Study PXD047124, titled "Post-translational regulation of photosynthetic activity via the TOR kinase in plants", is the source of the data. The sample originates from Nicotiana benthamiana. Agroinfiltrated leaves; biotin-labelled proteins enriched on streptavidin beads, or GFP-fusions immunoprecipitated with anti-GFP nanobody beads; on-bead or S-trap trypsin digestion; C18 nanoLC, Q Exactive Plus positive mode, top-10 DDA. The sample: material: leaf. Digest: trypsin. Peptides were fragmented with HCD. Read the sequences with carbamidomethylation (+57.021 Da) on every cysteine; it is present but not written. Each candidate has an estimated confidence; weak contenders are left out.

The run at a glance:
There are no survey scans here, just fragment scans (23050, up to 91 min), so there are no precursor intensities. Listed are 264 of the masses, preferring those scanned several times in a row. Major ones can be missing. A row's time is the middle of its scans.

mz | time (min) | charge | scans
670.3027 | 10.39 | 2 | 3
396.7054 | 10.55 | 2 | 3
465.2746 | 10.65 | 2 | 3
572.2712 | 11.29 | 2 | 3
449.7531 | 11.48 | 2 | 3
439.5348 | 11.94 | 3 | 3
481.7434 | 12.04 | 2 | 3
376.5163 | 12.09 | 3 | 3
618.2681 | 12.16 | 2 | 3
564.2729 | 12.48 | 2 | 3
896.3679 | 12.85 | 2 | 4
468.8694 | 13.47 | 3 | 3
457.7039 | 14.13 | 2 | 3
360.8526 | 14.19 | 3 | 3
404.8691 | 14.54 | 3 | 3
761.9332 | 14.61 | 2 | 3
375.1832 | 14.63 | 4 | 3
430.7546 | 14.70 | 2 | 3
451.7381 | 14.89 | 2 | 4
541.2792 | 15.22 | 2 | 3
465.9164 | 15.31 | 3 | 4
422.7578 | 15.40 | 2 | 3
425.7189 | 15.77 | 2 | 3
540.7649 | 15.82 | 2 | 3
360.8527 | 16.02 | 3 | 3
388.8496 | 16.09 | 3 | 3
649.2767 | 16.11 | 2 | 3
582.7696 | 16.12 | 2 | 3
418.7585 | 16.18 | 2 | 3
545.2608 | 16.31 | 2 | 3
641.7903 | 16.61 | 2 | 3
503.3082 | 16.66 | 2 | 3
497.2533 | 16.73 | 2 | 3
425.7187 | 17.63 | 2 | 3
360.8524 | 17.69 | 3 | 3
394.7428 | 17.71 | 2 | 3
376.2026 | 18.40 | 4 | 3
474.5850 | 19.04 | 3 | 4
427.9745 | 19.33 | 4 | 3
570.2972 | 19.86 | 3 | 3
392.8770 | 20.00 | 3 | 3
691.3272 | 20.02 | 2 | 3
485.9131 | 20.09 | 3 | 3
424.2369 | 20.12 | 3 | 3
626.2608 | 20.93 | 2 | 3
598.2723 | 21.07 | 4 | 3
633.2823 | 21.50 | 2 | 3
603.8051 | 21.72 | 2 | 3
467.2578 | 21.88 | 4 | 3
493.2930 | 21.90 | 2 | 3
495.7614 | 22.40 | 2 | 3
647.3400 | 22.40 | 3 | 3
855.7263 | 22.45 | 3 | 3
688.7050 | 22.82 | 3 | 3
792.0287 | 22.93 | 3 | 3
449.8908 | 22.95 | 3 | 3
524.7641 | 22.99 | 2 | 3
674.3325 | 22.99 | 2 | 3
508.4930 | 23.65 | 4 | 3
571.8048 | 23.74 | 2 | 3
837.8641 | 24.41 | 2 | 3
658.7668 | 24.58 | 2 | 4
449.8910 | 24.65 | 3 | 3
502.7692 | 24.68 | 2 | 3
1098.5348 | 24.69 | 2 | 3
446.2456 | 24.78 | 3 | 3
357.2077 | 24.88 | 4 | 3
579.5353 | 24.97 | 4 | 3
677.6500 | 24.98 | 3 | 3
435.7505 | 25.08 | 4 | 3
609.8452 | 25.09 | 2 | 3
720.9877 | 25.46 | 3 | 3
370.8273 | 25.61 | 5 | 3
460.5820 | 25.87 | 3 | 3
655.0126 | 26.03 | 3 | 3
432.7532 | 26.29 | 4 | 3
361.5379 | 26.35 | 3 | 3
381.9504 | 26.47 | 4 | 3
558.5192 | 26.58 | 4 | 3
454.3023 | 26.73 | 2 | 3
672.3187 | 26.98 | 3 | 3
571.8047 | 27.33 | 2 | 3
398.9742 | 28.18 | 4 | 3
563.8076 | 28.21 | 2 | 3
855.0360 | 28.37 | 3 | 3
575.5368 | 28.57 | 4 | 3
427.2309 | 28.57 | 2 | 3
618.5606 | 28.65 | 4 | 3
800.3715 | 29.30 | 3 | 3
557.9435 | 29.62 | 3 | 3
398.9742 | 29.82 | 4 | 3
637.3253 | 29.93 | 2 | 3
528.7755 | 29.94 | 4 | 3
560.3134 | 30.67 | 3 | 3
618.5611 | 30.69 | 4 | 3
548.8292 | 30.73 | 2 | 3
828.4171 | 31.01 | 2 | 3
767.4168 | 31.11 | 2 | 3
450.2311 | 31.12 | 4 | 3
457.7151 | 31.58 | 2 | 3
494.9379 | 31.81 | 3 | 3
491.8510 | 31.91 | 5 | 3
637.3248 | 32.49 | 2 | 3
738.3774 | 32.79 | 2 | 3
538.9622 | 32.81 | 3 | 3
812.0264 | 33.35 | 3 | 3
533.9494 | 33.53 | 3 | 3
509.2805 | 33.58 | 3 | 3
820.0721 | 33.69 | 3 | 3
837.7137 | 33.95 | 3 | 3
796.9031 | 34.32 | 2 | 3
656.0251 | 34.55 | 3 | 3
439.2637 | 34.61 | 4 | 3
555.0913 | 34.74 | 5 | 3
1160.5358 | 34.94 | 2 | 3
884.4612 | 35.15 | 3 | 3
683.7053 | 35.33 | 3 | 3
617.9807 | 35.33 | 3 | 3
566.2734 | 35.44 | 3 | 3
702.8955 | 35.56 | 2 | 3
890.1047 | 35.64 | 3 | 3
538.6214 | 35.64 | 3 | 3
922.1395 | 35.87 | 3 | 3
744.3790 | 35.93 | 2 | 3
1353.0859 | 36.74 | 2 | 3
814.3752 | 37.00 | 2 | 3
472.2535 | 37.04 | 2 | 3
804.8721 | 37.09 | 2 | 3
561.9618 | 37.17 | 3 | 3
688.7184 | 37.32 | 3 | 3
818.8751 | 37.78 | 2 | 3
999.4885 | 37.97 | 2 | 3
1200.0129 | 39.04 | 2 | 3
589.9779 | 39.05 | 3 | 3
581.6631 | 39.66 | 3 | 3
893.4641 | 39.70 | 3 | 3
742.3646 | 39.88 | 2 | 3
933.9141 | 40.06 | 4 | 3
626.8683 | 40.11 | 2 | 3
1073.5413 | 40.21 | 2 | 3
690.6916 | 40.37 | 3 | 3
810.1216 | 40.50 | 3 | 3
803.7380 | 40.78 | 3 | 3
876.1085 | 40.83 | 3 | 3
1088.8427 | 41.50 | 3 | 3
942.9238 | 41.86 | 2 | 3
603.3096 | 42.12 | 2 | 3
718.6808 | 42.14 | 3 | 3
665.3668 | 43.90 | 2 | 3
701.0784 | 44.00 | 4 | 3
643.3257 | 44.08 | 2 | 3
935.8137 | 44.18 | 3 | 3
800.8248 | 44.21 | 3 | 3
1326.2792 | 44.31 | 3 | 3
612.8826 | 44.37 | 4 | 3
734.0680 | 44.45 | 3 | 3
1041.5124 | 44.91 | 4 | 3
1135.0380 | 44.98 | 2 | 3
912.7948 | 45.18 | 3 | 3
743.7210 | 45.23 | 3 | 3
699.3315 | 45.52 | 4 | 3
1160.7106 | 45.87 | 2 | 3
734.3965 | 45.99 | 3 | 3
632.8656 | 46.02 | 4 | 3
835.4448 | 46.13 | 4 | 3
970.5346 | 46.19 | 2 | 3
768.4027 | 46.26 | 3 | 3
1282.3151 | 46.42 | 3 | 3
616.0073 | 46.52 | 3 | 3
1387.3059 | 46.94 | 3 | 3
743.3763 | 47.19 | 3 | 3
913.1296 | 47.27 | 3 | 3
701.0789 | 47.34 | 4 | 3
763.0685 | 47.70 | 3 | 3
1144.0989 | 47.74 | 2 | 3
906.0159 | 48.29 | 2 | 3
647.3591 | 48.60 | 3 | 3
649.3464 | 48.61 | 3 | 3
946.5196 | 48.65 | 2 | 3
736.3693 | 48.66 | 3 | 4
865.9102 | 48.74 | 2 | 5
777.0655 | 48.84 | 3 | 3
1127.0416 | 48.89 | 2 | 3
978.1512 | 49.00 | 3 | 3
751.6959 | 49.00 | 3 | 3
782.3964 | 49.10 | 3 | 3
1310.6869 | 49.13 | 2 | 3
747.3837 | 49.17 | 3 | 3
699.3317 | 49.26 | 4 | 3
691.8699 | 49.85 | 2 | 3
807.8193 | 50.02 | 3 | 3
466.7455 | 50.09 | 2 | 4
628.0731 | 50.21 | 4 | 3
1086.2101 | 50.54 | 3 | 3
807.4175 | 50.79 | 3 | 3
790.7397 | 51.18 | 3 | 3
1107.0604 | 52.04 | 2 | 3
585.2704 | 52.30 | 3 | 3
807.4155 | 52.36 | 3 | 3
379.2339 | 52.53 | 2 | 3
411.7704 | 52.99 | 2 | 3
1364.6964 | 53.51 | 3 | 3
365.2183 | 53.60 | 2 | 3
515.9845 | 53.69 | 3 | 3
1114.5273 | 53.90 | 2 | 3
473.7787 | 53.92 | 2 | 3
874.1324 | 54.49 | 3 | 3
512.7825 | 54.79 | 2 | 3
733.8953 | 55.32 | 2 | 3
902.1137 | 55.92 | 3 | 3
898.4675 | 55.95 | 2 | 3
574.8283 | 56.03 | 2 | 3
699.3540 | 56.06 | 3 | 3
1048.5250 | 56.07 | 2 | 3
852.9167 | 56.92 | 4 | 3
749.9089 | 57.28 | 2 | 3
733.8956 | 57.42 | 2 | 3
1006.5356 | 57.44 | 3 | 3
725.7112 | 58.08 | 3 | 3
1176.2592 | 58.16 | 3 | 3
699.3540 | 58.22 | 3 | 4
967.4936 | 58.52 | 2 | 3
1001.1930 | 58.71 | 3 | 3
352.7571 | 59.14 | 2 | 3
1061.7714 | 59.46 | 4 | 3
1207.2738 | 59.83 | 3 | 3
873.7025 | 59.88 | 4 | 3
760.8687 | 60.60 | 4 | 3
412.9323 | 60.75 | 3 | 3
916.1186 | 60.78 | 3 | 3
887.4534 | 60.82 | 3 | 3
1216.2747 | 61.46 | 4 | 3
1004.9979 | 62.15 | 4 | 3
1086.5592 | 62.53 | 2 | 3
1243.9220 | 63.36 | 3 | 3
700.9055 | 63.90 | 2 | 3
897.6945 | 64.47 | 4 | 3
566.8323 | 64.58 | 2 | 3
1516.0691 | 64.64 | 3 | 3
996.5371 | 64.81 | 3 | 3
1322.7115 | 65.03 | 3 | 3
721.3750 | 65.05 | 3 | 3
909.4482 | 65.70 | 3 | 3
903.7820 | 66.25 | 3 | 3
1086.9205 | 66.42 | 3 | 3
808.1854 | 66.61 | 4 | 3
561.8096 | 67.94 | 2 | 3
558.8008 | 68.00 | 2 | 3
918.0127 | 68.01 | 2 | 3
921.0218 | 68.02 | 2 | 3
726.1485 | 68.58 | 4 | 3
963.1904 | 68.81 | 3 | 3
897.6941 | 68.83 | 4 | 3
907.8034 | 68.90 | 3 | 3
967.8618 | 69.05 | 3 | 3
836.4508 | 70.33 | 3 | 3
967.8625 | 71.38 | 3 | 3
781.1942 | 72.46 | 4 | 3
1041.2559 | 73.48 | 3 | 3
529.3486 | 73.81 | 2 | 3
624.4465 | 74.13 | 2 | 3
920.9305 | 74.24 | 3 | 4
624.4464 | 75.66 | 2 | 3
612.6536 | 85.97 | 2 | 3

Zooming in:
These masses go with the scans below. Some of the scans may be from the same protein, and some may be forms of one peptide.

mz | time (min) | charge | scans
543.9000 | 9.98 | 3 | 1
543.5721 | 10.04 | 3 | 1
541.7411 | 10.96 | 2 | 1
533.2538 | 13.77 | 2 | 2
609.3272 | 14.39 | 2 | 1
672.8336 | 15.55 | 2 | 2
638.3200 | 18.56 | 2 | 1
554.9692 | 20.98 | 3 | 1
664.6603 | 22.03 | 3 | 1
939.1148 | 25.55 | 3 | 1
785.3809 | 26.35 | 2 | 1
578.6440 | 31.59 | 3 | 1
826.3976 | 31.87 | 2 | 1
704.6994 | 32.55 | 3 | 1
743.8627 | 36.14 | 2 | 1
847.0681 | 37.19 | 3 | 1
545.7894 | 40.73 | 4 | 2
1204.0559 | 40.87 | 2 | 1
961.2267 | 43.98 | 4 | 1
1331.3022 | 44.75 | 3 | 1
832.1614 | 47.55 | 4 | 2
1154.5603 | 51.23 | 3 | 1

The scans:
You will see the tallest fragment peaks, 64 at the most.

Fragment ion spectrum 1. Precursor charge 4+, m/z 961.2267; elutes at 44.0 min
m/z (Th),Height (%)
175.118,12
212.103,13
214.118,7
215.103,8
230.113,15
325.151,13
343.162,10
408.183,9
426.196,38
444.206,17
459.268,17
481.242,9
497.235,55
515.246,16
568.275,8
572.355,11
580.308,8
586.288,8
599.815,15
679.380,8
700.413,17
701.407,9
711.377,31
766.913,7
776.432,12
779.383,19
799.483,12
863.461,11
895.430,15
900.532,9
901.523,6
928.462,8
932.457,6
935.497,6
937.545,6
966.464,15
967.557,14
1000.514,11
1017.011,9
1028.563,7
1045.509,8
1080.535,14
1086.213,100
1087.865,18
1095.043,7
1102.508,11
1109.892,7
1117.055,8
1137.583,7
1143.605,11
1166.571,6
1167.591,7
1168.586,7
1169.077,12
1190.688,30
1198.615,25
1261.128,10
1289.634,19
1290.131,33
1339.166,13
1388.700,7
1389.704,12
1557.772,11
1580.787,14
Matched peaks:
175.118 y1 +R
679.380 y5
776.432 y6 +P
863.461 y7 +S
1000.514 y8 +H
1137.583 y9 +H
1045.509 y16^2
1095.043 y17^2 +V
1168.586 y18^2 +F
779.383 y18^3
1261.128 y20^2 +NA
1289.634 y21^2 +G
1339.166 y22^2 +V
1388.700 y23^2 +V
1086.213 y28^3
1109.892 y29^3 +A
215.103 b2 +(+42.01)-AT
343.162 b3 +Q
444.206 b4 +T
515.246 b5 +A
586.288 b6 +A
325.151 b3-H2O
426.196 b4-H2O
497.235 b5-H2O
568.275 b6-H2O
212.103 TQ-H2O internal
230.113 TQ internal
481.242 PPSAQ internal
580.308 PPSAQV internal
1290.131 y21^2 iso1
Top hit: (+42.01)-ATQTAAPPSAQVVGNAFVEQYYQIQHHSPELVYR
How sure: secure

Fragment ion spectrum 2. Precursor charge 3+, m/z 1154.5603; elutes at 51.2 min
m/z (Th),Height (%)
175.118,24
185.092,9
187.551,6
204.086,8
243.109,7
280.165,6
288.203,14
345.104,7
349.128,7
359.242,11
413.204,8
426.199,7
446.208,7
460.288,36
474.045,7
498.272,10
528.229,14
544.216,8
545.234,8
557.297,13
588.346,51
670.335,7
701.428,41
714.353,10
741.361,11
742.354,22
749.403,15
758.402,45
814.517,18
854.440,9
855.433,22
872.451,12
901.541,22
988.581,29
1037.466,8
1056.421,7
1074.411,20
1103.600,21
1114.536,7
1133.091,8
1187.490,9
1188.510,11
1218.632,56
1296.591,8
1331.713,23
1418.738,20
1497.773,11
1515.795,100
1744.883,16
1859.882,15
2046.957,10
Matched peaks:
175.118 y1 +R
288.203 y2 +L
359.242 y3 +A
460.288 y4 +T
588.346 y5 +Q
701.428 y6 +I
814.517 y7 +L
901.541 y8 +S
988.581 y9 +S
1103.600 y10 +D
1218.632 y11 +D
1331.713 y12 +L
1418.738 y13 +S
1515.795 y14 +P
758.402 y14^2
1744.883 y17 +GGD
1859.882 y18 +D
557.297 b5
872.451 b8 +MAI
1114.536 b11 +GGQ
1497.773 y14-H2O
749.403 y14-H2O^2
426.199 b4-H2O
741.361 b7-H2O
742.354 b7-NH3
854.440 b8-H2O
855.433 b8-NH3
185.092 PS internal
243.109 GGQ internal
345.104 DGGD internal
413.204 DPSL internal
446.208 NSLM internal
528.229 PSLDD internal
Top hit: LENSLMAIGGQWDSVDGGDPSLDDSSLIQTALR at M+1
How sure: secure

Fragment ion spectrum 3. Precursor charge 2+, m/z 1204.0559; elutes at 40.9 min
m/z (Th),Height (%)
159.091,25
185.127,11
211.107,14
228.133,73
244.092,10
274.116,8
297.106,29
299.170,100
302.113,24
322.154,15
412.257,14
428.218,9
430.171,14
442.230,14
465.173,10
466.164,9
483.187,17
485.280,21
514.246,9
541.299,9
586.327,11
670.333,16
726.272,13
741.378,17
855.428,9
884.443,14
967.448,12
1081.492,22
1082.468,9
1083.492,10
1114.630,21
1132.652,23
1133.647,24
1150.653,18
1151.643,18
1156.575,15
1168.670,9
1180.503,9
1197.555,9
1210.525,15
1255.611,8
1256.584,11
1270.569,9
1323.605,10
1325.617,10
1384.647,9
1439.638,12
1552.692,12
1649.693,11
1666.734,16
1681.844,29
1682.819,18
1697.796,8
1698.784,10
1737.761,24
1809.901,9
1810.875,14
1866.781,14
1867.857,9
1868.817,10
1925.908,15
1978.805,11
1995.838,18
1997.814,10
Matched peaks:
297.106 y2 +YD
483.187 y3 +W
726.272 y5 +QD
967.448 y7 +KI
1081.492 y8 +N
1210.525 y9 +E
1323.605 y10 +L
1552.692 y12 +ND
1666.734 y13 +N
1737.761 y14 +A
1866.781 y15 +E
1995.838 y16 +E
228.133 b2 +VQ
299.170 b3 +A
412.257 b4 +L
541.299 b5 +E
670.333 b6 +E
741.378 b7 +A
855.428 b8 +N
1197.555 b11 +NDL
1681.844 b15
1809.901 b16 +Q
465.173 y3-H2O
1649.693 y13-NH3
1978.805 y16-NH3
211.107 b2-NH3
185.127 AL internal
244.092 EN internal
274.116 DW-CO internal
302.113 DW internal
430.171 QDW internal
442.230 QALE internal
159.091 imm(W)
Top hit: VQALEEANNDLENKIQDWYD
How sure: secure

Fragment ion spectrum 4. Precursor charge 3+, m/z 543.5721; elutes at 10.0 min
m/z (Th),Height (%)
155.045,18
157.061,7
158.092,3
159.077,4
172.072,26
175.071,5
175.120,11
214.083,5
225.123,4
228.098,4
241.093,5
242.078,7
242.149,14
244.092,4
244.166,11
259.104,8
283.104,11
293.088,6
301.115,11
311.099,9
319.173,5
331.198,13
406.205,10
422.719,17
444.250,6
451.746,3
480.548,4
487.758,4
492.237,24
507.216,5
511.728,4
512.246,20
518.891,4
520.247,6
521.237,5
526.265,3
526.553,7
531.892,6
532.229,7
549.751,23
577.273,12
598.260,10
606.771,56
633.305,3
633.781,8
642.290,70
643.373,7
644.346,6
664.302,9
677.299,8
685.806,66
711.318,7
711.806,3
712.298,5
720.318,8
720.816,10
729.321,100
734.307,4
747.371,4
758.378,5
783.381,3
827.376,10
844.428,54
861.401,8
Matched peaks:
175.120 y1 +R
319.173 y3 +SG
406.205 y4 +S
520.247 y5 +N
577.273 y6 +G
664.302 y7 +S
492.237 y9^2 +RY
549.751 y10^2 +D
606.771 y11^2 +N
642.290 y12^2 +A
685.806 y13^2 +S
729.321 y14^2 +S
172.072 b2 +GN
259.104 b3 +S
158.092 y1-NH3
598.260 y11-NH3^2
633.781 y12-NH3^2
677.299 y13-NH3^2
720.318 y14-H2O^2
720.816 y14-NH3^2
155.045 b2-NH3
241.093 b3-H2O
242.078 b3-NH3
157.061 SS-H2O internal
159.077 SA internal
175.071 SS internal
301.115 AND internal
Top hit: GNSSANDRYSGNSSGR
How sure: secure

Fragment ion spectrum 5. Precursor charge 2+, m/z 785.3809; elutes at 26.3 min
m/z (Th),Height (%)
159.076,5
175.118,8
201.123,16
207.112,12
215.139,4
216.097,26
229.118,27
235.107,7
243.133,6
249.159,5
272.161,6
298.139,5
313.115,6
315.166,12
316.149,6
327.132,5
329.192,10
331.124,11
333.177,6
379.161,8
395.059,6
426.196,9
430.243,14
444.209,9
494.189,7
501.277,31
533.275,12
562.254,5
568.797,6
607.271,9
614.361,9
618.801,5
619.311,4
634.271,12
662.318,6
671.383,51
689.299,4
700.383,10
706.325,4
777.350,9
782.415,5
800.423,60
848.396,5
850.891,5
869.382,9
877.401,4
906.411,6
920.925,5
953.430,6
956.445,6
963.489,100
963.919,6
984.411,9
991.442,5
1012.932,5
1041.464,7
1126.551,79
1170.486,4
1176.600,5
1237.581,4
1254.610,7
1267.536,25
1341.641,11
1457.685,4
Matched peaks:
175.118 y1 +R
329.192 y3 +GP
430.243 y4 +T
501.277 y5 +A
614.361 y6 +I
671.383 y7 +G
800.423 y8 +E
963.489 y9 +Y
1126.551 y10 +Y
1254.610 y11 +Q
1341.641 y12 +S
229.118 b2 +LD
316.149 b3 +S
444.209 b4 +Q
607.271 b5 +Y
782.415 y8-H2O
1237.581 y11-NH3
618.801 y11-H2O^2
662.318 y12-H2O^2
298.139 b3-H2O
426.196 b4-H2O
201.123 a2
159.076 TG internal
216.097 SQ internal
313.115 DSQ-H2O internal
327.132 YY internal
331.124 DSQ internal
379.161 SQY internal
494.189 DSQY internal
Top hit: LDSQYYEGIATGPR
How sure: secure

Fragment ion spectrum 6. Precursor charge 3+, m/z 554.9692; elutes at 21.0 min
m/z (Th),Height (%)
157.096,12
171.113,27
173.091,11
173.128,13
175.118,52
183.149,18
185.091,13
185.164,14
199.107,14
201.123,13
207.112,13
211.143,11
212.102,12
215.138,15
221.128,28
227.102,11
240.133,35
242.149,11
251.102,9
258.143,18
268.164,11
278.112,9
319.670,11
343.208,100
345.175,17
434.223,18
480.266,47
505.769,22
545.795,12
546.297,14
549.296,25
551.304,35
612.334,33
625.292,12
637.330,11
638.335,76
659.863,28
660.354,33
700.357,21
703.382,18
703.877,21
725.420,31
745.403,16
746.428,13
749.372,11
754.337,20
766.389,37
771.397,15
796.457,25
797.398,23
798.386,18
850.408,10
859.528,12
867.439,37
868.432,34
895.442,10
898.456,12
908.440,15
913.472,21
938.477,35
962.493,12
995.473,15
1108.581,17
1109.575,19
Matched peaks:
175.118 y1 +R
343.208 y3 +PA
480.266 y4 +H
551.304 y5 +A
638.335 y6 +S
319.670 y6^2
766.389 y7 +Q
867.439 y8 +T
434.223 y8^2
938.477 y9 +A
1108.581 y11 +GL
659.863 y13^2 +PL
703.382 y14^2 +S
258.143 b2 +KE
345.175 b3 +S
173.091 b3^2
612.334 b6 +PLG
725.420 b7 +L
796.457 b8 +A
749.372 y7-NH3
850.408 y8-NH3
545.795 y11-H2O^2
240.133 b2-H2O
549.296 parent-NH3^3
157.096 SP-CO internal
171.113 LG internal
183.149 PL-CO internal
185.091 SP internal
211.143 PL internal
242.149 GLA internal
268.164 PLG internal
546.297 y11-H2O^2 iso1
703.877 y14^2 iso1
1109.575 y11 iso1
Top hit: KESPLGLATQSAHPAR
How sure: secure

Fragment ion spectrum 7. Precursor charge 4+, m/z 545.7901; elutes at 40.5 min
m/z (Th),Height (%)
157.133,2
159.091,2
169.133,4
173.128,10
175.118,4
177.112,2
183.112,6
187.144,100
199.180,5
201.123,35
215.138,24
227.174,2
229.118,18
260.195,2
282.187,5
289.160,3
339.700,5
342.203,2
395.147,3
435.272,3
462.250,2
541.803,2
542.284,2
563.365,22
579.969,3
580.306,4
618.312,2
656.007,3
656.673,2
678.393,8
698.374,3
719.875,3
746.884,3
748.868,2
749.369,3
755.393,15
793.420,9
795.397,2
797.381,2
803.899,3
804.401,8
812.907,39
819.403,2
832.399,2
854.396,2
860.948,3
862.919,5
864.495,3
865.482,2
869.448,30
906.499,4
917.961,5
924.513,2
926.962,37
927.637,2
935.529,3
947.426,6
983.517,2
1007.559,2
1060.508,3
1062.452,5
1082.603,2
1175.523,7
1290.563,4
Matched peaks:
260.195 y2 +IK
563.365 y4 +FR
282.187 y4^2
678.393 y5 +D
339.700 y5^2
793.420 y6 +D
906.499 y7 +L
1007.559 y8 +T
698.374 y11^2 +TRM
755.393 y12^2 +N
812.907 y13^2 +D
869.448 y14^2 +I
579.969 y14^3
926.962 y15^2 +D
618.312 y15^3
983.517 y16^2 +L
656.007 y16^3
215.138 b2 +TL
746.884 y12-NH3^2
803.899 y13-H2O^2
804.401 y13-NH3^2
860.948 y14-NH3^2
917.961 y15-H2O^2
187.144 a2
199.180 LL-CO internal
201.123 LD-CO internal
227.174 LL internal
229.118 LD internal
342.203 LLD internal
580.306 y14^3 iso1
Top hit: TLLDIDNTRMTLDDFRIK
How sure: secure

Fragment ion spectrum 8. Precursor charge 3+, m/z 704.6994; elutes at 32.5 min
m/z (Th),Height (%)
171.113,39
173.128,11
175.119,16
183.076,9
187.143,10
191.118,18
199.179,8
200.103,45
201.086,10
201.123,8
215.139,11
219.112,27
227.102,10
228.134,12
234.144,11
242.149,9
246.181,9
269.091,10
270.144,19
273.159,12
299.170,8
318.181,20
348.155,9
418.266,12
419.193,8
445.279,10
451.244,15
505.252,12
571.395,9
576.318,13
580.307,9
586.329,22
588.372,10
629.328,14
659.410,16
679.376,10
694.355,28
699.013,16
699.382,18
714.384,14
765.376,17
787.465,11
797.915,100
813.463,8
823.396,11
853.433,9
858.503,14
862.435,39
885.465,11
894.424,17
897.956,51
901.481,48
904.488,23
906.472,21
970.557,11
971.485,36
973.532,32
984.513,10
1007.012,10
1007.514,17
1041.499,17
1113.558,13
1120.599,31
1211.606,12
Matched peaks:
246.181 y2 +VK
445.279 y4 +AQ
576.318 y5 +M
901.481 y8 +PEV
451.244 y8^2
1113.558 y10 +PD
797.915 y14^2
862.435 y15^2 +E
897.956 y16^2 +A
971.485 y17^2 +F
1007.012 y18^2 +A
171.113 b2 +VA
318.181 b3 +F
1211.606 b11
853.433 y15-H2O^2
299.170 AQV internal
348.155 FAE internal
419.193 AFAE internal
694.355 PLRDPD internal
1007.514 y18^2 iso1
Top hit: VAFAEPLRDPDPEVMAQVK
How sure: secure

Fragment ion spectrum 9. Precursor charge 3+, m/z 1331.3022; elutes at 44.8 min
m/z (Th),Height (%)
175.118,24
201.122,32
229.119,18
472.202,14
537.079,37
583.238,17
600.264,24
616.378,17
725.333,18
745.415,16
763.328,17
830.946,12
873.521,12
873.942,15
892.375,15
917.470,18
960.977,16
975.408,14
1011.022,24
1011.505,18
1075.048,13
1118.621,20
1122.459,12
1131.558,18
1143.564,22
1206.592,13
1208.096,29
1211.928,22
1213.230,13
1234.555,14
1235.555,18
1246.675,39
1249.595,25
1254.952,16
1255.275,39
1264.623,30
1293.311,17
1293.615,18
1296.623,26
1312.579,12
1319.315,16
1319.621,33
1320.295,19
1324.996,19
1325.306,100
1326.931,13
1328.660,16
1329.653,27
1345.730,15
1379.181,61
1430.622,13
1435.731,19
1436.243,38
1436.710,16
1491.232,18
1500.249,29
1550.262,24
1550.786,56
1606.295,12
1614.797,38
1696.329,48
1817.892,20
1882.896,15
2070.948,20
Matched peaks:
175.118 y1 +R
616.378 y5
745.415 y6 +E
873.521 y7 +K
1118.621 y10 +SSA
1246.675 y11 +Q
1345.730 y12 +V
873.942 y16^2
917.470 y17^2 +S
960.977 y18^2 +S
1075.048 y20^2 +EV
1143.564 y21^2 +H
1208.096 y22^2 +E
1264.623 y23^2 +I
1328.660 y24^2 +Q
1379.181 y25^2 +T
1435.731 y26^2 +I
1550.262 y28^2 +TQ
1614.797 y29^2 +E
1696.329 y30^2 +Y
1211.928 y32^3 +NQ
229.119 b2 +DI
472.202 b4 +EN
600.264 b5 +Q
763.328 b6 +Y
892.375 b7 +E
1234.555 b10 +TQI
2070.948 b17
1491.232 y27-NH3^2
1606.295 y29-NH3^2
583.238 b5-NH3
975.408 b8-H2O
201.122 a2
1324.996 parent-H2O^3
1325.306 parent-NH3^3
1235.555 b10 iso1
1436.243 y26^2 iso1
Top hit: DIENQYETQITQIEHEVSSSGQEVQSSAKEVTQLR at M+1
How sure: uncertain
Runners-up: DIENQYETQ(+0.98)ITQIEHEVSSSGQEVQSSAKEVTQLR [uncertain]
The extra dalton could be deamidation or an isotope peak.

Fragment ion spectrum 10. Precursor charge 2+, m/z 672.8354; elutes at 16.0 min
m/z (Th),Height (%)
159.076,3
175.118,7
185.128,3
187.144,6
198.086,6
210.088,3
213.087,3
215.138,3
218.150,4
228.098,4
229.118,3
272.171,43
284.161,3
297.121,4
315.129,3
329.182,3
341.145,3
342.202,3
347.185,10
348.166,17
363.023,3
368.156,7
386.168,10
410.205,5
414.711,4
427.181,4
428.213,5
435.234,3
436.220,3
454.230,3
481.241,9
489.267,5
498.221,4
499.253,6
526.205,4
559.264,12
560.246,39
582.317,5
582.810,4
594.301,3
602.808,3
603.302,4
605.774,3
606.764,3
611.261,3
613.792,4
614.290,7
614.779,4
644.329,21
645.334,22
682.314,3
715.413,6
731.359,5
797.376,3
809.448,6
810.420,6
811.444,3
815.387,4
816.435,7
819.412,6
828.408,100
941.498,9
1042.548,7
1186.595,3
Matched peaks:
218.150 y2 +AK
644.329 y6
731.359 y7 +S
828.408 y8 +P
414.711 y8^2
941.498 y9 +I
1042.548 y10 +T
1186.595 y12 +GS
159.076 b2 +AS
329.182 y3-H2O
198.086 b3-H2O
386.168 b5-H2O
499.253 b6-H2O
427.181 PAEE internal
498.221 PAEEA internal
Top hit: ASGSTIPSPAEEAK
How sure: secure

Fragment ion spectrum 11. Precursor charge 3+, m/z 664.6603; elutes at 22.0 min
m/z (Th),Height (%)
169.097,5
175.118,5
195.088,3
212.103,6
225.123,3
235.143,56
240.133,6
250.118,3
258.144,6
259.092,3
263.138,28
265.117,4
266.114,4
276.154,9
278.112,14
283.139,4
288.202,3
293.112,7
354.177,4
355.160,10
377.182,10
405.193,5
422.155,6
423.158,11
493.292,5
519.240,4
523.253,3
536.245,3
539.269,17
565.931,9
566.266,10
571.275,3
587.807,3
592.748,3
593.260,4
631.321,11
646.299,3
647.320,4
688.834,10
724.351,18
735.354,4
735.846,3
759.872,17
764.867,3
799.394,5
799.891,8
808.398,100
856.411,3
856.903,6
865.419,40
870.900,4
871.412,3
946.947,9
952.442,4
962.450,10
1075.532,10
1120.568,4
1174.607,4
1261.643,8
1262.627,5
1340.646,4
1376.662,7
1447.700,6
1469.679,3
Matched peaks:
276.154 y2 +EK
405.193 y3 +E
519.240 y4 +N
962.450 y8
1075.532 y9 +I
1174.607 y10 +V
587.807 y10^2
1261.643 y11 +S
631.321 y11^2
1376.662 y12 +D
688.834 y12^2
1447.700 y13 +A
724.351 y13^2
759.872 y14^2 +A
808.398 y15^2 +P
539.269 y15^3
865.419 y16^2 +N
946.947 y17^2 +Y
263.138 b2 +VY
377.182 b3 +N
258.144 y2-H2O
799.394 y15-H2O^2
799.891 y15-NH3^2
856.411 y16-H2O^2
856.903 y16-NH3^2
235.143 a2
169.097 PA internal
212.103 NP internal
240.133 PAA internal
250.118 YN-CO internal
259.092 EE internal
278.112 YN internal
283.139 NPA internal
354.177 NPAA internal
355.160 PAAD internal
Top hit: VYNPAADSVIGRTENEEK
How sure: favoured

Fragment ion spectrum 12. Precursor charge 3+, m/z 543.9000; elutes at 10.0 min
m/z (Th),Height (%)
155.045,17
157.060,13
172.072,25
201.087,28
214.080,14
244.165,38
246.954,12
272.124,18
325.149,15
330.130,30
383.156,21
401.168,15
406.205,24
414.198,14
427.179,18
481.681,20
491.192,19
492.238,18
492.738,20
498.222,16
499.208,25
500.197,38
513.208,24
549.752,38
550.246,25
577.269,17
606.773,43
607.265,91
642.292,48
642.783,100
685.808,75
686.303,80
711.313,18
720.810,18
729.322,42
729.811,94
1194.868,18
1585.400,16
Compared with scan 4, the neutral mass is about 0.98 Da heavier. The peaks in common include that scan's b2, y4, y6, y9^2 and y10^2. Shifted by that mass, divided by the ion's charge: that scan's y11^2 to 607.265, y12^2 to 642.783, y13^2 to 686.303, y14^2 to 729.811.
Matched peaks:
406.205 y4
577.269 y6 +GN
492.238 y9^2 +RYS
549.752 y10^2 +D
607.265 y11^2 +N(+0.98)
642.783 y12^2 +A
686.303 y13^2 +S
729.811 y14^2 +S
172.072 b2 +GN
720.810 y14-H2O^2
155.045 b2-NH3
492.738 y9^2 iso1
Top hit: GNSSAN(+0.98)DRYSGNSSGR
How sure: probable

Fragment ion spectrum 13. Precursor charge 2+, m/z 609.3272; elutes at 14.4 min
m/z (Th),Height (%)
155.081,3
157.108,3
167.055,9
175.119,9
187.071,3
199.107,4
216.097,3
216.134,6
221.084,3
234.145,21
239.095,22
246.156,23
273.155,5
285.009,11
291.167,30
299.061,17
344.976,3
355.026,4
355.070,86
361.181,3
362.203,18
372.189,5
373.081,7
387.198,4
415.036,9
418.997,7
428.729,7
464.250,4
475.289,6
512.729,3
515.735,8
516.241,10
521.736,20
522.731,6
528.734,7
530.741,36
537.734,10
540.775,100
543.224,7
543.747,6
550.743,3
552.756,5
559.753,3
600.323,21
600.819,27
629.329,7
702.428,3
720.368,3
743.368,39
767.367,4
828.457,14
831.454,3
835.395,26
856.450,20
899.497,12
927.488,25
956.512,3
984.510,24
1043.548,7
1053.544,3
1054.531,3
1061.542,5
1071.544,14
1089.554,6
Matched peaks:
234.145 y2 +SK
291.167 y3 +G
362.203 y4 +A
475.289 y5 +L
831.454 y8 +ELN
1061.542 y10 +TE
387.198 b3 +RTE
516.241 b4 +E
629.329 b5 +L
743.368 b6 +N
372.189 b6^2
856.450 b7 +L
428.729 b7^2
927.488 b8 +A
464.250 b8^2
984.510 b9 +G
1071.544 b10 +S
216.134 y2-H2O
273.155 y3-H2O
1043.548 y10-H2O
1053.544 b10-H2O
828.457 a7
899.497 a8
956.512 a9
600.323 parent-H2O^2
600.819 parent-NH3^2
216.097 AGS internal
Top hit: RTEELNLAGSK
How sure: secure

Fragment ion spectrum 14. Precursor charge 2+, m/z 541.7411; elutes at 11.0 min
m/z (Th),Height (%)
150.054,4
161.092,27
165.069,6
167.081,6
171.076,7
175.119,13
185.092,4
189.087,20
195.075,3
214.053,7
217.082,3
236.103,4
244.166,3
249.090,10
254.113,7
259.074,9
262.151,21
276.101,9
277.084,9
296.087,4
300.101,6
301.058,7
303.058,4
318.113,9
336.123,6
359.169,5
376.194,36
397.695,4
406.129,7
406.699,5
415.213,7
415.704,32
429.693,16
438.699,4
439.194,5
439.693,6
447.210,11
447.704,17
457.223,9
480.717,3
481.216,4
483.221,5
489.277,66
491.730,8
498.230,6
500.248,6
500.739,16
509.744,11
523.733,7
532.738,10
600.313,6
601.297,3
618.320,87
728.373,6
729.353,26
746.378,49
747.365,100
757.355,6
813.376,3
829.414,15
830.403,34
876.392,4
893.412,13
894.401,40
Matched peaks:
175.119 y1 +R
262.151 y2 +S
376.194 y3 +N
489.277 y4 +L
618.320 y5 +E
747.365 y6 +Q(+0.98)
894.401 y7 +M(+15.99)
447.704 y7^2
498.230 y8^2 +T
189.087 b2 +ST
336.123 b3 +M(+15.99)
359.169 y3-NH3
600.313 y5-H2O
601.297 y5-NH3
729.353 y6-H2O
830.403 y7-CH4SO
876.392 y7-H2O
415.704 y7-CH4SO^2
438.699 y7-H2O^2
439.194 y7-NH3^2
171.076 b2-H2O
318.113 b3-H2O
161.092 a2
509.744 parent-CH4SO^2
532.738 parent-H2O^2
249.090 TM(+15.99) internal
277.084 M(+15.99)Q(+0.98) internal
406.129 M(+15.99)Q(+0.98)E internal
Top hit: STM(+15.99)Q(+0.98)ELNSR
How sure: probable

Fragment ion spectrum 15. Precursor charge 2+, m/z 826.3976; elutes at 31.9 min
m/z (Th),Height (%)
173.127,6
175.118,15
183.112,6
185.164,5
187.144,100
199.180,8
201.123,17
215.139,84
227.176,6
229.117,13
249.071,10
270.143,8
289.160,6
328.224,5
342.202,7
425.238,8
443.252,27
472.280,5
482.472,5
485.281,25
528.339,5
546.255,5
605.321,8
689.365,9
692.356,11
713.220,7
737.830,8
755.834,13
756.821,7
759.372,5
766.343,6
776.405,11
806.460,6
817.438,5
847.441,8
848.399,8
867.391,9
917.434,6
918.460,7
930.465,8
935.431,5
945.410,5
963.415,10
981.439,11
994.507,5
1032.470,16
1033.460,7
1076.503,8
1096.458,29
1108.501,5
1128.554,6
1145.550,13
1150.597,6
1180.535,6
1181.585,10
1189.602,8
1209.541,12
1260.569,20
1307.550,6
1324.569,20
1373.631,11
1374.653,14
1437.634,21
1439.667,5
Matched peaks:
249.071 y2 +DD
766.343 y6
867.391 y7 +T
981.439 y8 +N
1096.458 y9 +D
1209.541 y10 +I
1324.569 y11 +D
1437.634 y12 +L
215.139 b2 +TL
328.224 b3 +L
443.252 b4 +D
1189.602 b10
917.434 y8-CH4SO
963.415 y8-H2O
1145.550 y10-CH4SO
1260.569 y11-CH4SO
1307.550 y11-NH3
425.238 b4-H2O
187.144 a2
199.180 LL-CO internal
201.123 LD-CO internal
227.176 LL internal
229.117 LD internal
342.202 LLD internal
Top hit: TLLDIDNTRM(+15.99)TLDD
How sure: secure

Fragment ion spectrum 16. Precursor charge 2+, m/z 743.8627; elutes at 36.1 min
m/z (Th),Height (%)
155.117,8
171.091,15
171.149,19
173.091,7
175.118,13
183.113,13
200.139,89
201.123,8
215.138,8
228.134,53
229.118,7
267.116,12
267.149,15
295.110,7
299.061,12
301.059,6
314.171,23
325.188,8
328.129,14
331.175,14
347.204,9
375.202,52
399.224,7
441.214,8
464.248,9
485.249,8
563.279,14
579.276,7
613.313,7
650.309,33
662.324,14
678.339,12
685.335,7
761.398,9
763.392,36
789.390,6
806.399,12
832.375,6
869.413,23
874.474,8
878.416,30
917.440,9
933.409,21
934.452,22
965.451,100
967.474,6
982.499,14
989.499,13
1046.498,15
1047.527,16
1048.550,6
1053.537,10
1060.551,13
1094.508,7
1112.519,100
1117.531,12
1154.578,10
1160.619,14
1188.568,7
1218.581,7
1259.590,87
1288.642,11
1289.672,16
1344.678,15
Matched peaks:
175.118 y1 +R
347.204 y3 +TA
563.279 y5 +SE
650.309 y6 +S
763.392 y7 +L
878.416 y8 +D
965.451 y9 +S
1112.519 y10 +F
1259.590 y11 +F
228.134 b2 +NL
375.202 b3 +F
1094.508 y10-H2O
200.139 a2
173.091 TA internal
183.113 LS-H2O internal
201.123 LS internal
229.118 DL internal
Top hit: NLFFSDLSSETAR
How sure: secure

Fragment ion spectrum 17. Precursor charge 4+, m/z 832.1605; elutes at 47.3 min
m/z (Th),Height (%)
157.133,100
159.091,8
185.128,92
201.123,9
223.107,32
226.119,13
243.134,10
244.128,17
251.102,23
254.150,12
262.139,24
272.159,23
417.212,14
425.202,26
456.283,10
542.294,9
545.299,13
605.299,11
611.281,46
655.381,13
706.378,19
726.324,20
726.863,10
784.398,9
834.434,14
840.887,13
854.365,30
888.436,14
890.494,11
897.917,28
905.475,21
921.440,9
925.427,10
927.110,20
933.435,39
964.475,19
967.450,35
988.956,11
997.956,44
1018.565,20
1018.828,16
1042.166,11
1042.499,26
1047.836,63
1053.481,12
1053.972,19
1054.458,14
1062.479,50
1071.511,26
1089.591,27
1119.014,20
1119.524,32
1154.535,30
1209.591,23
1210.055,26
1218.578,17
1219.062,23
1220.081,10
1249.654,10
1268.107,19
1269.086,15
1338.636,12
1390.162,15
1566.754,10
Matched peaks:
262.139 y2 +DK
425.202 y3 +Y
611.281 y4 +W
854.365 y6 +QD
967.450 y7 +I
1209.591 y9 +NK
605.299 y9^2
1338.636 y10 +E
1566.754 y12 +DL
840.887 y13^2 +N
897.917 y14^2 +N
933.435 y15^2 +A
997.956 y16^2 +E
1062.479 y17^2 +E
1119.014 y18^2 +L
1154.535 y19^2 +A
1218.578 y20^2 +Q
1268.107 y21^2 +V
888.436 y22^3 +K
964.475 y24^3 +LD
1018.828 y25^3 +Y
1047.836 y26^3 +S
1071.511 y27^3 +A
185.128 b2 +LA
272.159 b3 +S
890.494 b8
1018.565 b9 +Q
1089.591 b10 +A
545.299 b10^2
244.128 y2-H2O
988.956 y16-H2O^2
1053.481 y17-H2O^2
1053.972 y17-NH3^2
1210.055 y20-NH3^2
254.150 b3-H2O
417.212 b4-H2O
157.133 a2
223.107 SY-CO internal
243.134 LE internal
251.102 SY internal
456.283 LDKV internal
159.091 imm(W)
1119.524 y18^2 iso1
Top hit: LASYLDKVQALEEANNDLENKIQDWYDK
How sure: secure

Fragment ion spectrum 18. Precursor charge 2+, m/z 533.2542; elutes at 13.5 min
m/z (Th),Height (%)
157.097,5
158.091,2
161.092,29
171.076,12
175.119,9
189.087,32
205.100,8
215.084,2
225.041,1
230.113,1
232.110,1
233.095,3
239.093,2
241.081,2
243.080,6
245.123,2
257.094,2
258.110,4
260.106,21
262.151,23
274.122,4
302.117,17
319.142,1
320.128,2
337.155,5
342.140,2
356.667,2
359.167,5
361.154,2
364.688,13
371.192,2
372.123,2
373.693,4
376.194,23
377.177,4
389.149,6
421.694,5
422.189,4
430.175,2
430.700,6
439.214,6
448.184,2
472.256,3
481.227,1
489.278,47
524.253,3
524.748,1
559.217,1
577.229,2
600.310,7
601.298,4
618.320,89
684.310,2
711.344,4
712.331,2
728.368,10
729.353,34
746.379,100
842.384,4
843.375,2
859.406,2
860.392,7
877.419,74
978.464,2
Relative to scan 14, this peptide measures about 16.97 Da lighter. The peaks in common include scan 14's b2, y1, y2, y3, y4 and y5. Shifted by that mass, divided by the ion's charge: scan 14's y7 to 877.419, y7^2 to 439.214.
Matched peaks:
175.119 y1 +R
262.151 y2 +S
376.194 y3 +N
489.278 y4 +L
618.320 y5 +E
746.379 y6 +Q
373.693 y6^2
877.419 y7 +M
439.214 y7^2
978.464 y8 +T
189.087 b2 +ST
320.128 b3 +M
448.184 b4 +Q
577.229 b5 +E
158.091 y1-NH3
245.123 y2-NH3
359.167 y3-NH3
472.256 y4-NH3
600.310 y5-H2O
601.298 y5-NH3
728.368 y6-H2O
729.353 y6-NH3
364.688 y6-H2O^2
859.406 y7-H2O
860.392 y7-NH3
430.700 y7-NH3^2
481.227 y8-NH3^2
171.076 b2-H2O
302.117 b3-H2O
430.175 b4-H2O
559.217 b5-H2O
161.092 a2
524.253 parent-H2O^2
205.100 TM-CO internal
215.084 TM-H2O internal
230.113 QE-CO internal
232.110 MQ-CO internal
233.095 TM internal
258.110 QE internal
260.106 MQ internal
361.154 TMQ internal
371.192 QEL internal
389.149 MQE internal
Top hit: STMQELNSR
How sure: secure

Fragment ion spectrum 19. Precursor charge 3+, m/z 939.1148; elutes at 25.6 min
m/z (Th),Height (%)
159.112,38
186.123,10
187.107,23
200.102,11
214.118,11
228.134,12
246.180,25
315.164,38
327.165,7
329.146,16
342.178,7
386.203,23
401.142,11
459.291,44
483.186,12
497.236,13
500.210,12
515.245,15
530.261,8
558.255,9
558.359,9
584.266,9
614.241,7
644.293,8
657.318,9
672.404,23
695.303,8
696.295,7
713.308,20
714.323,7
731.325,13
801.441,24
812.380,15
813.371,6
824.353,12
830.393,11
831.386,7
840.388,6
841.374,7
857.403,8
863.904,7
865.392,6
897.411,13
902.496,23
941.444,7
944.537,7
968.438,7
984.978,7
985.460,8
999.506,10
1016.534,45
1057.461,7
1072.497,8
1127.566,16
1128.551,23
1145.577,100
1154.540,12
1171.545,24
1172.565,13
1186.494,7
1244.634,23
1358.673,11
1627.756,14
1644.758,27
Matched peaks:
246.180 y2 +VK
459.291 y4 +NV
558.359 y5 +V
672.404 y6 +N
801.441 y7 +E
902.496 y8 +T
1016.534 y9 +N
1145.577 y10 +E
1244.634 y11 +V
1358.673 y12 +N
1644.758 y15 +GDN
187.107 b2 +SV
315.164 b3 +Q
386.203 b4 +A
515.245 b5 +E
731.325 b7 +SE
830.393 b8 +V
1072.497 b10 +QN
1171.545 b11 +V
999.506 y9-NH3
1127.566 y10-H2O
1128.551 y10-NH3
1627.756 y15-NH3
863.904 y16-NH3^2
984.978 y18-NH3^2
497.236 b5-H2O
584.266 b6-H2O
713.308 b7-H2O
812.380 b8-H2O
813.371 b8-NH3
1154.540 b11-NH3
159.112 a2
186.123 NV-CO internal
200.102 QA internal
214.118 NV internal
228.134 VQ internal
329.146 QAE internal
342.178 VQN internal
401.142 GDNN internal
Top hit: SVQAESEVQNVGDNNVENTENVNVVK
How sure: secure

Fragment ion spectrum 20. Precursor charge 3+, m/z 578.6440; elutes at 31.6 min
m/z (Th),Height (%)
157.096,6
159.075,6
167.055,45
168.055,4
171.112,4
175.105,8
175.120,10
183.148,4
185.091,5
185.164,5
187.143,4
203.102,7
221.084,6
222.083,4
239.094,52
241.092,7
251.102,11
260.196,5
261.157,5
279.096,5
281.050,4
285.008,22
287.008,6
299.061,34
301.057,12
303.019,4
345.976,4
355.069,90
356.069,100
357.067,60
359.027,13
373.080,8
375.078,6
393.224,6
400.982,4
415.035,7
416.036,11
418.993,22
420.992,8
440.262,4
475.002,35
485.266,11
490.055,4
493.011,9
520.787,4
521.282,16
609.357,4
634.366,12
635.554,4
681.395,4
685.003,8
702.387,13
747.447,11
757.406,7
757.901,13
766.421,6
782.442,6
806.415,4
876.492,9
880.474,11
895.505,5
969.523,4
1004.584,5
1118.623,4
Matched peaks:
175.120 y1 +R
393.224 y3 +AF
521.282 y4 +Q
634.366 y5 +L
747.447 y6 +L
876.492 y7 +E
1004.584 y8 +K
1118.623 y9 +N
609.357 y10^2 +V
702.387 y12^2 +GE
766.421 y13^2 +Q
203.102 b2 +TT
757.406 y13-H2O^2
757.901 y13-NH3^2
185.091 b2-H2O
175.105 a2
Top hit: TTQGEVNKELLQAFR
How sure: secure

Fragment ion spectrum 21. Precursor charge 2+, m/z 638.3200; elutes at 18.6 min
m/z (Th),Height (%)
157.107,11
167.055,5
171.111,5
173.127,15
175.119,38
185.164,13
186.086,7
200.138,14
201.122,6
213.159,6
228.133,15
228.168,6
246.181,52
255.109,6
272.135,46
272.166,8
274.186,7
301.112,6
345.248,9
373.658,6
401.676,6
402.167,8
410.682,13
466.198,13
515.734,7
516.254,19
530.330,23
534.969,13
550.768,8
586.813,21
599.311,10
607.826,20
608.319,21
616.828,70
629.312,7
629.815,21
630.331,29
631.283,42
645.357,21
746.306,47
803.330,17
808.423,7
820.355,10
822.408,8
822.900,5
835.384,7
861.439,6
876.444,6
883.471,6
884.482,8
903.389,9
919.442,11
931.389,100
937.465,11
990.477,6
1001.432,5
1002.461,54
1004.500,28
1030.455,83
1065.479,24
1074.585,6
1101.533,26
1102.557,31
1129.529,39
Matched peaks:
246.181 y2 +VK
345.248 y3 +V
530.330 y5 +GQ
645.357 y6 +D
1004.500 y9 +PFD
272.135 b2 +RD
516.254 b4 +PF
631.283 b5 +D
746.306 b6 +D
373.658 b6^2
803.330 b7 +G
402.167 b7^2
931.389 b8 +Q
466.198 b8^2
1030.455 b9 +V
515.734 b9^2
1129.529 b10 +V
228.168 y2-H2O
1101.533 y10-H2O
255.109 b2-NH3
903.389 a8
1002.461 a9
629.312 parent-H2O^2
186.086 GQ internal
200.138 QV-CO internal
228.133 QV internal
301.112 DGQ internal
Top hit: RDPFDDGQVVK
How sure: secure

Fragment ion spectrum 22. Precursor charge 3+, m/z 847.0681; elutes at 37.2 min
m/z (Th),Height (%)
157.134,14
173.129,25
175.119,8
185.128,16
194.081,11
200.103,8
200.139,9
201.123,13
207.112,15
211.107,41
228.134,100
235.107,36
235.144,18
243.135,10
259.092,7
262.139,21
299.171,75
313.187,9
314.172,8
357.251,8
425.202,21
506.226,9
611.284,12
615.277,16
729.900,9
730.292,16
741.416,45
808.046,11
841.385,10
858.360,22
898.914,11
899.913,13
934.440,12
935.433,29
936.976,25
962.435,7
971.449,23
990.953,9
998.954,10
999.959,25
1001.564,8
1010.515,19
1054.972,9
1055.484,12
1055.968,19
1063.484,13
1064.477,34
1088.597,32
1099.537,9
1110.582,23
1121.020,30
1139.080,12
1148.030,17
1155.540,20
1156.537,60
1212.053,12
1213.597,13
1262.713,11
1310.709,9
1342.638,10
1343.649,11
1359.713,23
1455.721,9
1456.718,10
Relative to scan 3, this peptide measures about 132.09 Da heavier. Shared peaks include that scan's b2 and b3. Moved by the same mass: scan 3's y3 to 615.277 (y4 here), y5 to 858.360 (y6 here), y7 to 1099.537 (y8 here), y8 to 1213.597 (y9 here), y9 to 1342.638 (y10 here).
Matched peaks:
262.139 y2 +DK
425.202 y3 +Y
615.277 y4 +W(+3.99)
858.360 y6 +QD
971.449 y7 +I
1099.537 y8 +K
1213.597 y9 +N
1342.638 y10 +E
1455.721 y11 +L
899.913 y14^2 +NND
935.433 y15^2 +A
999.959 y16^2 +E
1064.477 y17^2 +E
1121.020 y18^2 +L
1156.537 y19^2 +A
228.134 b2 +VQ
299.171 b3 +A
990.953 y16-H2O^2
1055.484 y17-H2O^2
1055.968 y17-NH3^2
1148.030 y19-NH3^2
1212.053 y20-NH3^2
211.107 b2-NH3
200.139 a2
841.385 parent-NH3^3
157.134 AL-CO internal
185.128 AL internal
200.103 QA internal
243.135 LE internal
259.092 EE internal
313.187 QAL internal
314.172 ALE internal
1343.649 y10 iso1
1456.718 y11 iso1
Top hit: VQALEEANNDLENKIQDW(+3.99)YDK
How sure: probable

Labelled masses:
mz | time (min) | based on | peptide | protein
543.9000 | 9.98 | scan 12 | GNSSAN(+0.98)DRYSGNSSGR | Serine/arginine-rich-splicing factor SR34-like isoform X1 (A0A1U7Y5Q7)
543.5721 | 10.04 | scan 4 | GNSSANDRYSGNSSGR | Serine/arginine-rich-splicing factor SR34-like isoform X1 (A0A1U7Y5Q7)
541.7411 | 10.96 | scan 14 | STM(+15.99)Q(+0.98)ELNSR | KRT9 of Homo sapiens (or a close relative), a contaminant
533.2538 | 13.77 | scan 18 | STMQELNSR | KRT9 of Homo sapiens (or a close relative), a contaminant
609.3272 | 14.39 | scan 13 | RTEELNLAGSK | Protein SHORT ROOT IN SALT MEDIUM 1 (A0AC58SDE6)
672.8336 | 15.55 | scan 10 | ASGSTIPSPAEEAK | Nucleolin-like isoform X1 (A0A1U7VBM2)
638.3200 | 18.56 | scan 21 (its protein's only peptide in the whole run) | RDPFDDGQVVK | 30S ribosomal protein S31, chloroplastic-like (A0A1U7XK70) (rests on one peptide)
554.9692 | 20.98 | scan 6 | KESPLGLATQSAHPAR | Nucleolar protein 10 (A0A1U7WYR6)
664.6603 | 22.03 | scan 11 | VYNPAADSVIGRTENEEK (uncertain) | -
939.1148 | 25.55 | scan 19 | SVQAESEVQNVGDNNVENTENVNVVK | Protein SHORT ROOT IN SALT MEDIUM 1 (A0AC58SDE6)
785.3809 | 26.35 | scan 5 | LDSQYYEGIATGPR | SCI1A (or a close relative)
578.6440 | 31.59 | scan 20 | TTQGEVNKELLQAFR | Protein SHORT ROOT IN SALT MEDIUM 1 (A0AC58SDE6)
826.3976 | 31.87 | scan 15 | TLLDIDNTRM(+15.99)TLDD | KRT9 of Homo sapiens (or a close relative), a contaminant
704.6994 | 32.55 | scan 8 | VAFAEPLRDPDPEVMAQVK | Nucleolin-like isoform X1 (A0A1U7VBM2)
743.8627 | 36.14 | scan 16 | NLFFSDLSSETAR | SCI1A (or a close relative)
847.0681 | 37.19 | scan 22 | VQALEEANNDLENKIQDW(+3.99)YDK | KRT9 of Homo sapiens (or a close relative), a contaminant
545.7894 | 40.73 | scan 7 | TLLDIDNTRMTLDDFRIK | KRT9 of Homo sapiens (or a close relative), a contaminant
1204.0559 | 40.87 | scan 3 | VQALEEANNDLENKIQDWYD | KRT9 of Homo sapiens (or a close relative), a contaminant
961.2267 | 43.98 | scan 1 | (+42.01)-ATQTAAPPSAQVVGNAFVEQYYQIQHHSPELVYR | Ras GTPase-activating protein-binding protein 2 (A0A1U7VHZ2)
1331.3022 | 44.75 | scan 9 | DIENQYETQITQIEHEVSSSGQEVQSSAKEVTQLR at M+1 (uncertain) | KRT9 of Homo sapiens (or a close relative), a contaminant
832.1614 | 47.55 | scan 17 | LASYLDKVQALEEANNDLENKIQDWYDK | KRT9 of Homo sapiens (or a close relative), a contaminant
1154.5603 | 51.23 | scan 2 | LENSLMAIGGQWDSVDGGDPSLDDSSLIQTALR at M+1 | Protein SHORT ROOT IN SALT MEDIUM 1 (A0AC58SDE6)

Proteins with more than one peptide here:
- Scans 2, 13, 19 and 20: 4 peptides of Protein SHORT ROOT IN SALT MEDIUM 1 (LOC107802770, A0AC58SDE6, Nicotiana tabacum). These scans cover residues 611-643, 963-988, 1013-1023 and 1306-1320 of its 1380 residues.
- Scans 3, 7, 9, 14, 15, 17, 18 and 22: 7 peptides of Keratin, type I cytoskeletal 9 (KRT9, P35527, Homo sapiens), a common contaminant. These scans cover residues 155-191, 225-242 and 340-374 of its 623 residues.
- Scans 5 and 16: 2 peptides of Style cell-cycle inhibitor 1-A (SCI1A, A0A1S4AX27, Nicotiana tabacum). These scans cover residues 105-117 and 132-145 of its 154 residues. Each could also come from a close relative.
- Scans 8 and 10: 2 peptides of Nucleolin-like isoform X1 (LOC104215609, A0A1U7VBM2, Nicotiana sylvestris). These scans cover residues 92-105 and 896-914 of its 1221 residues.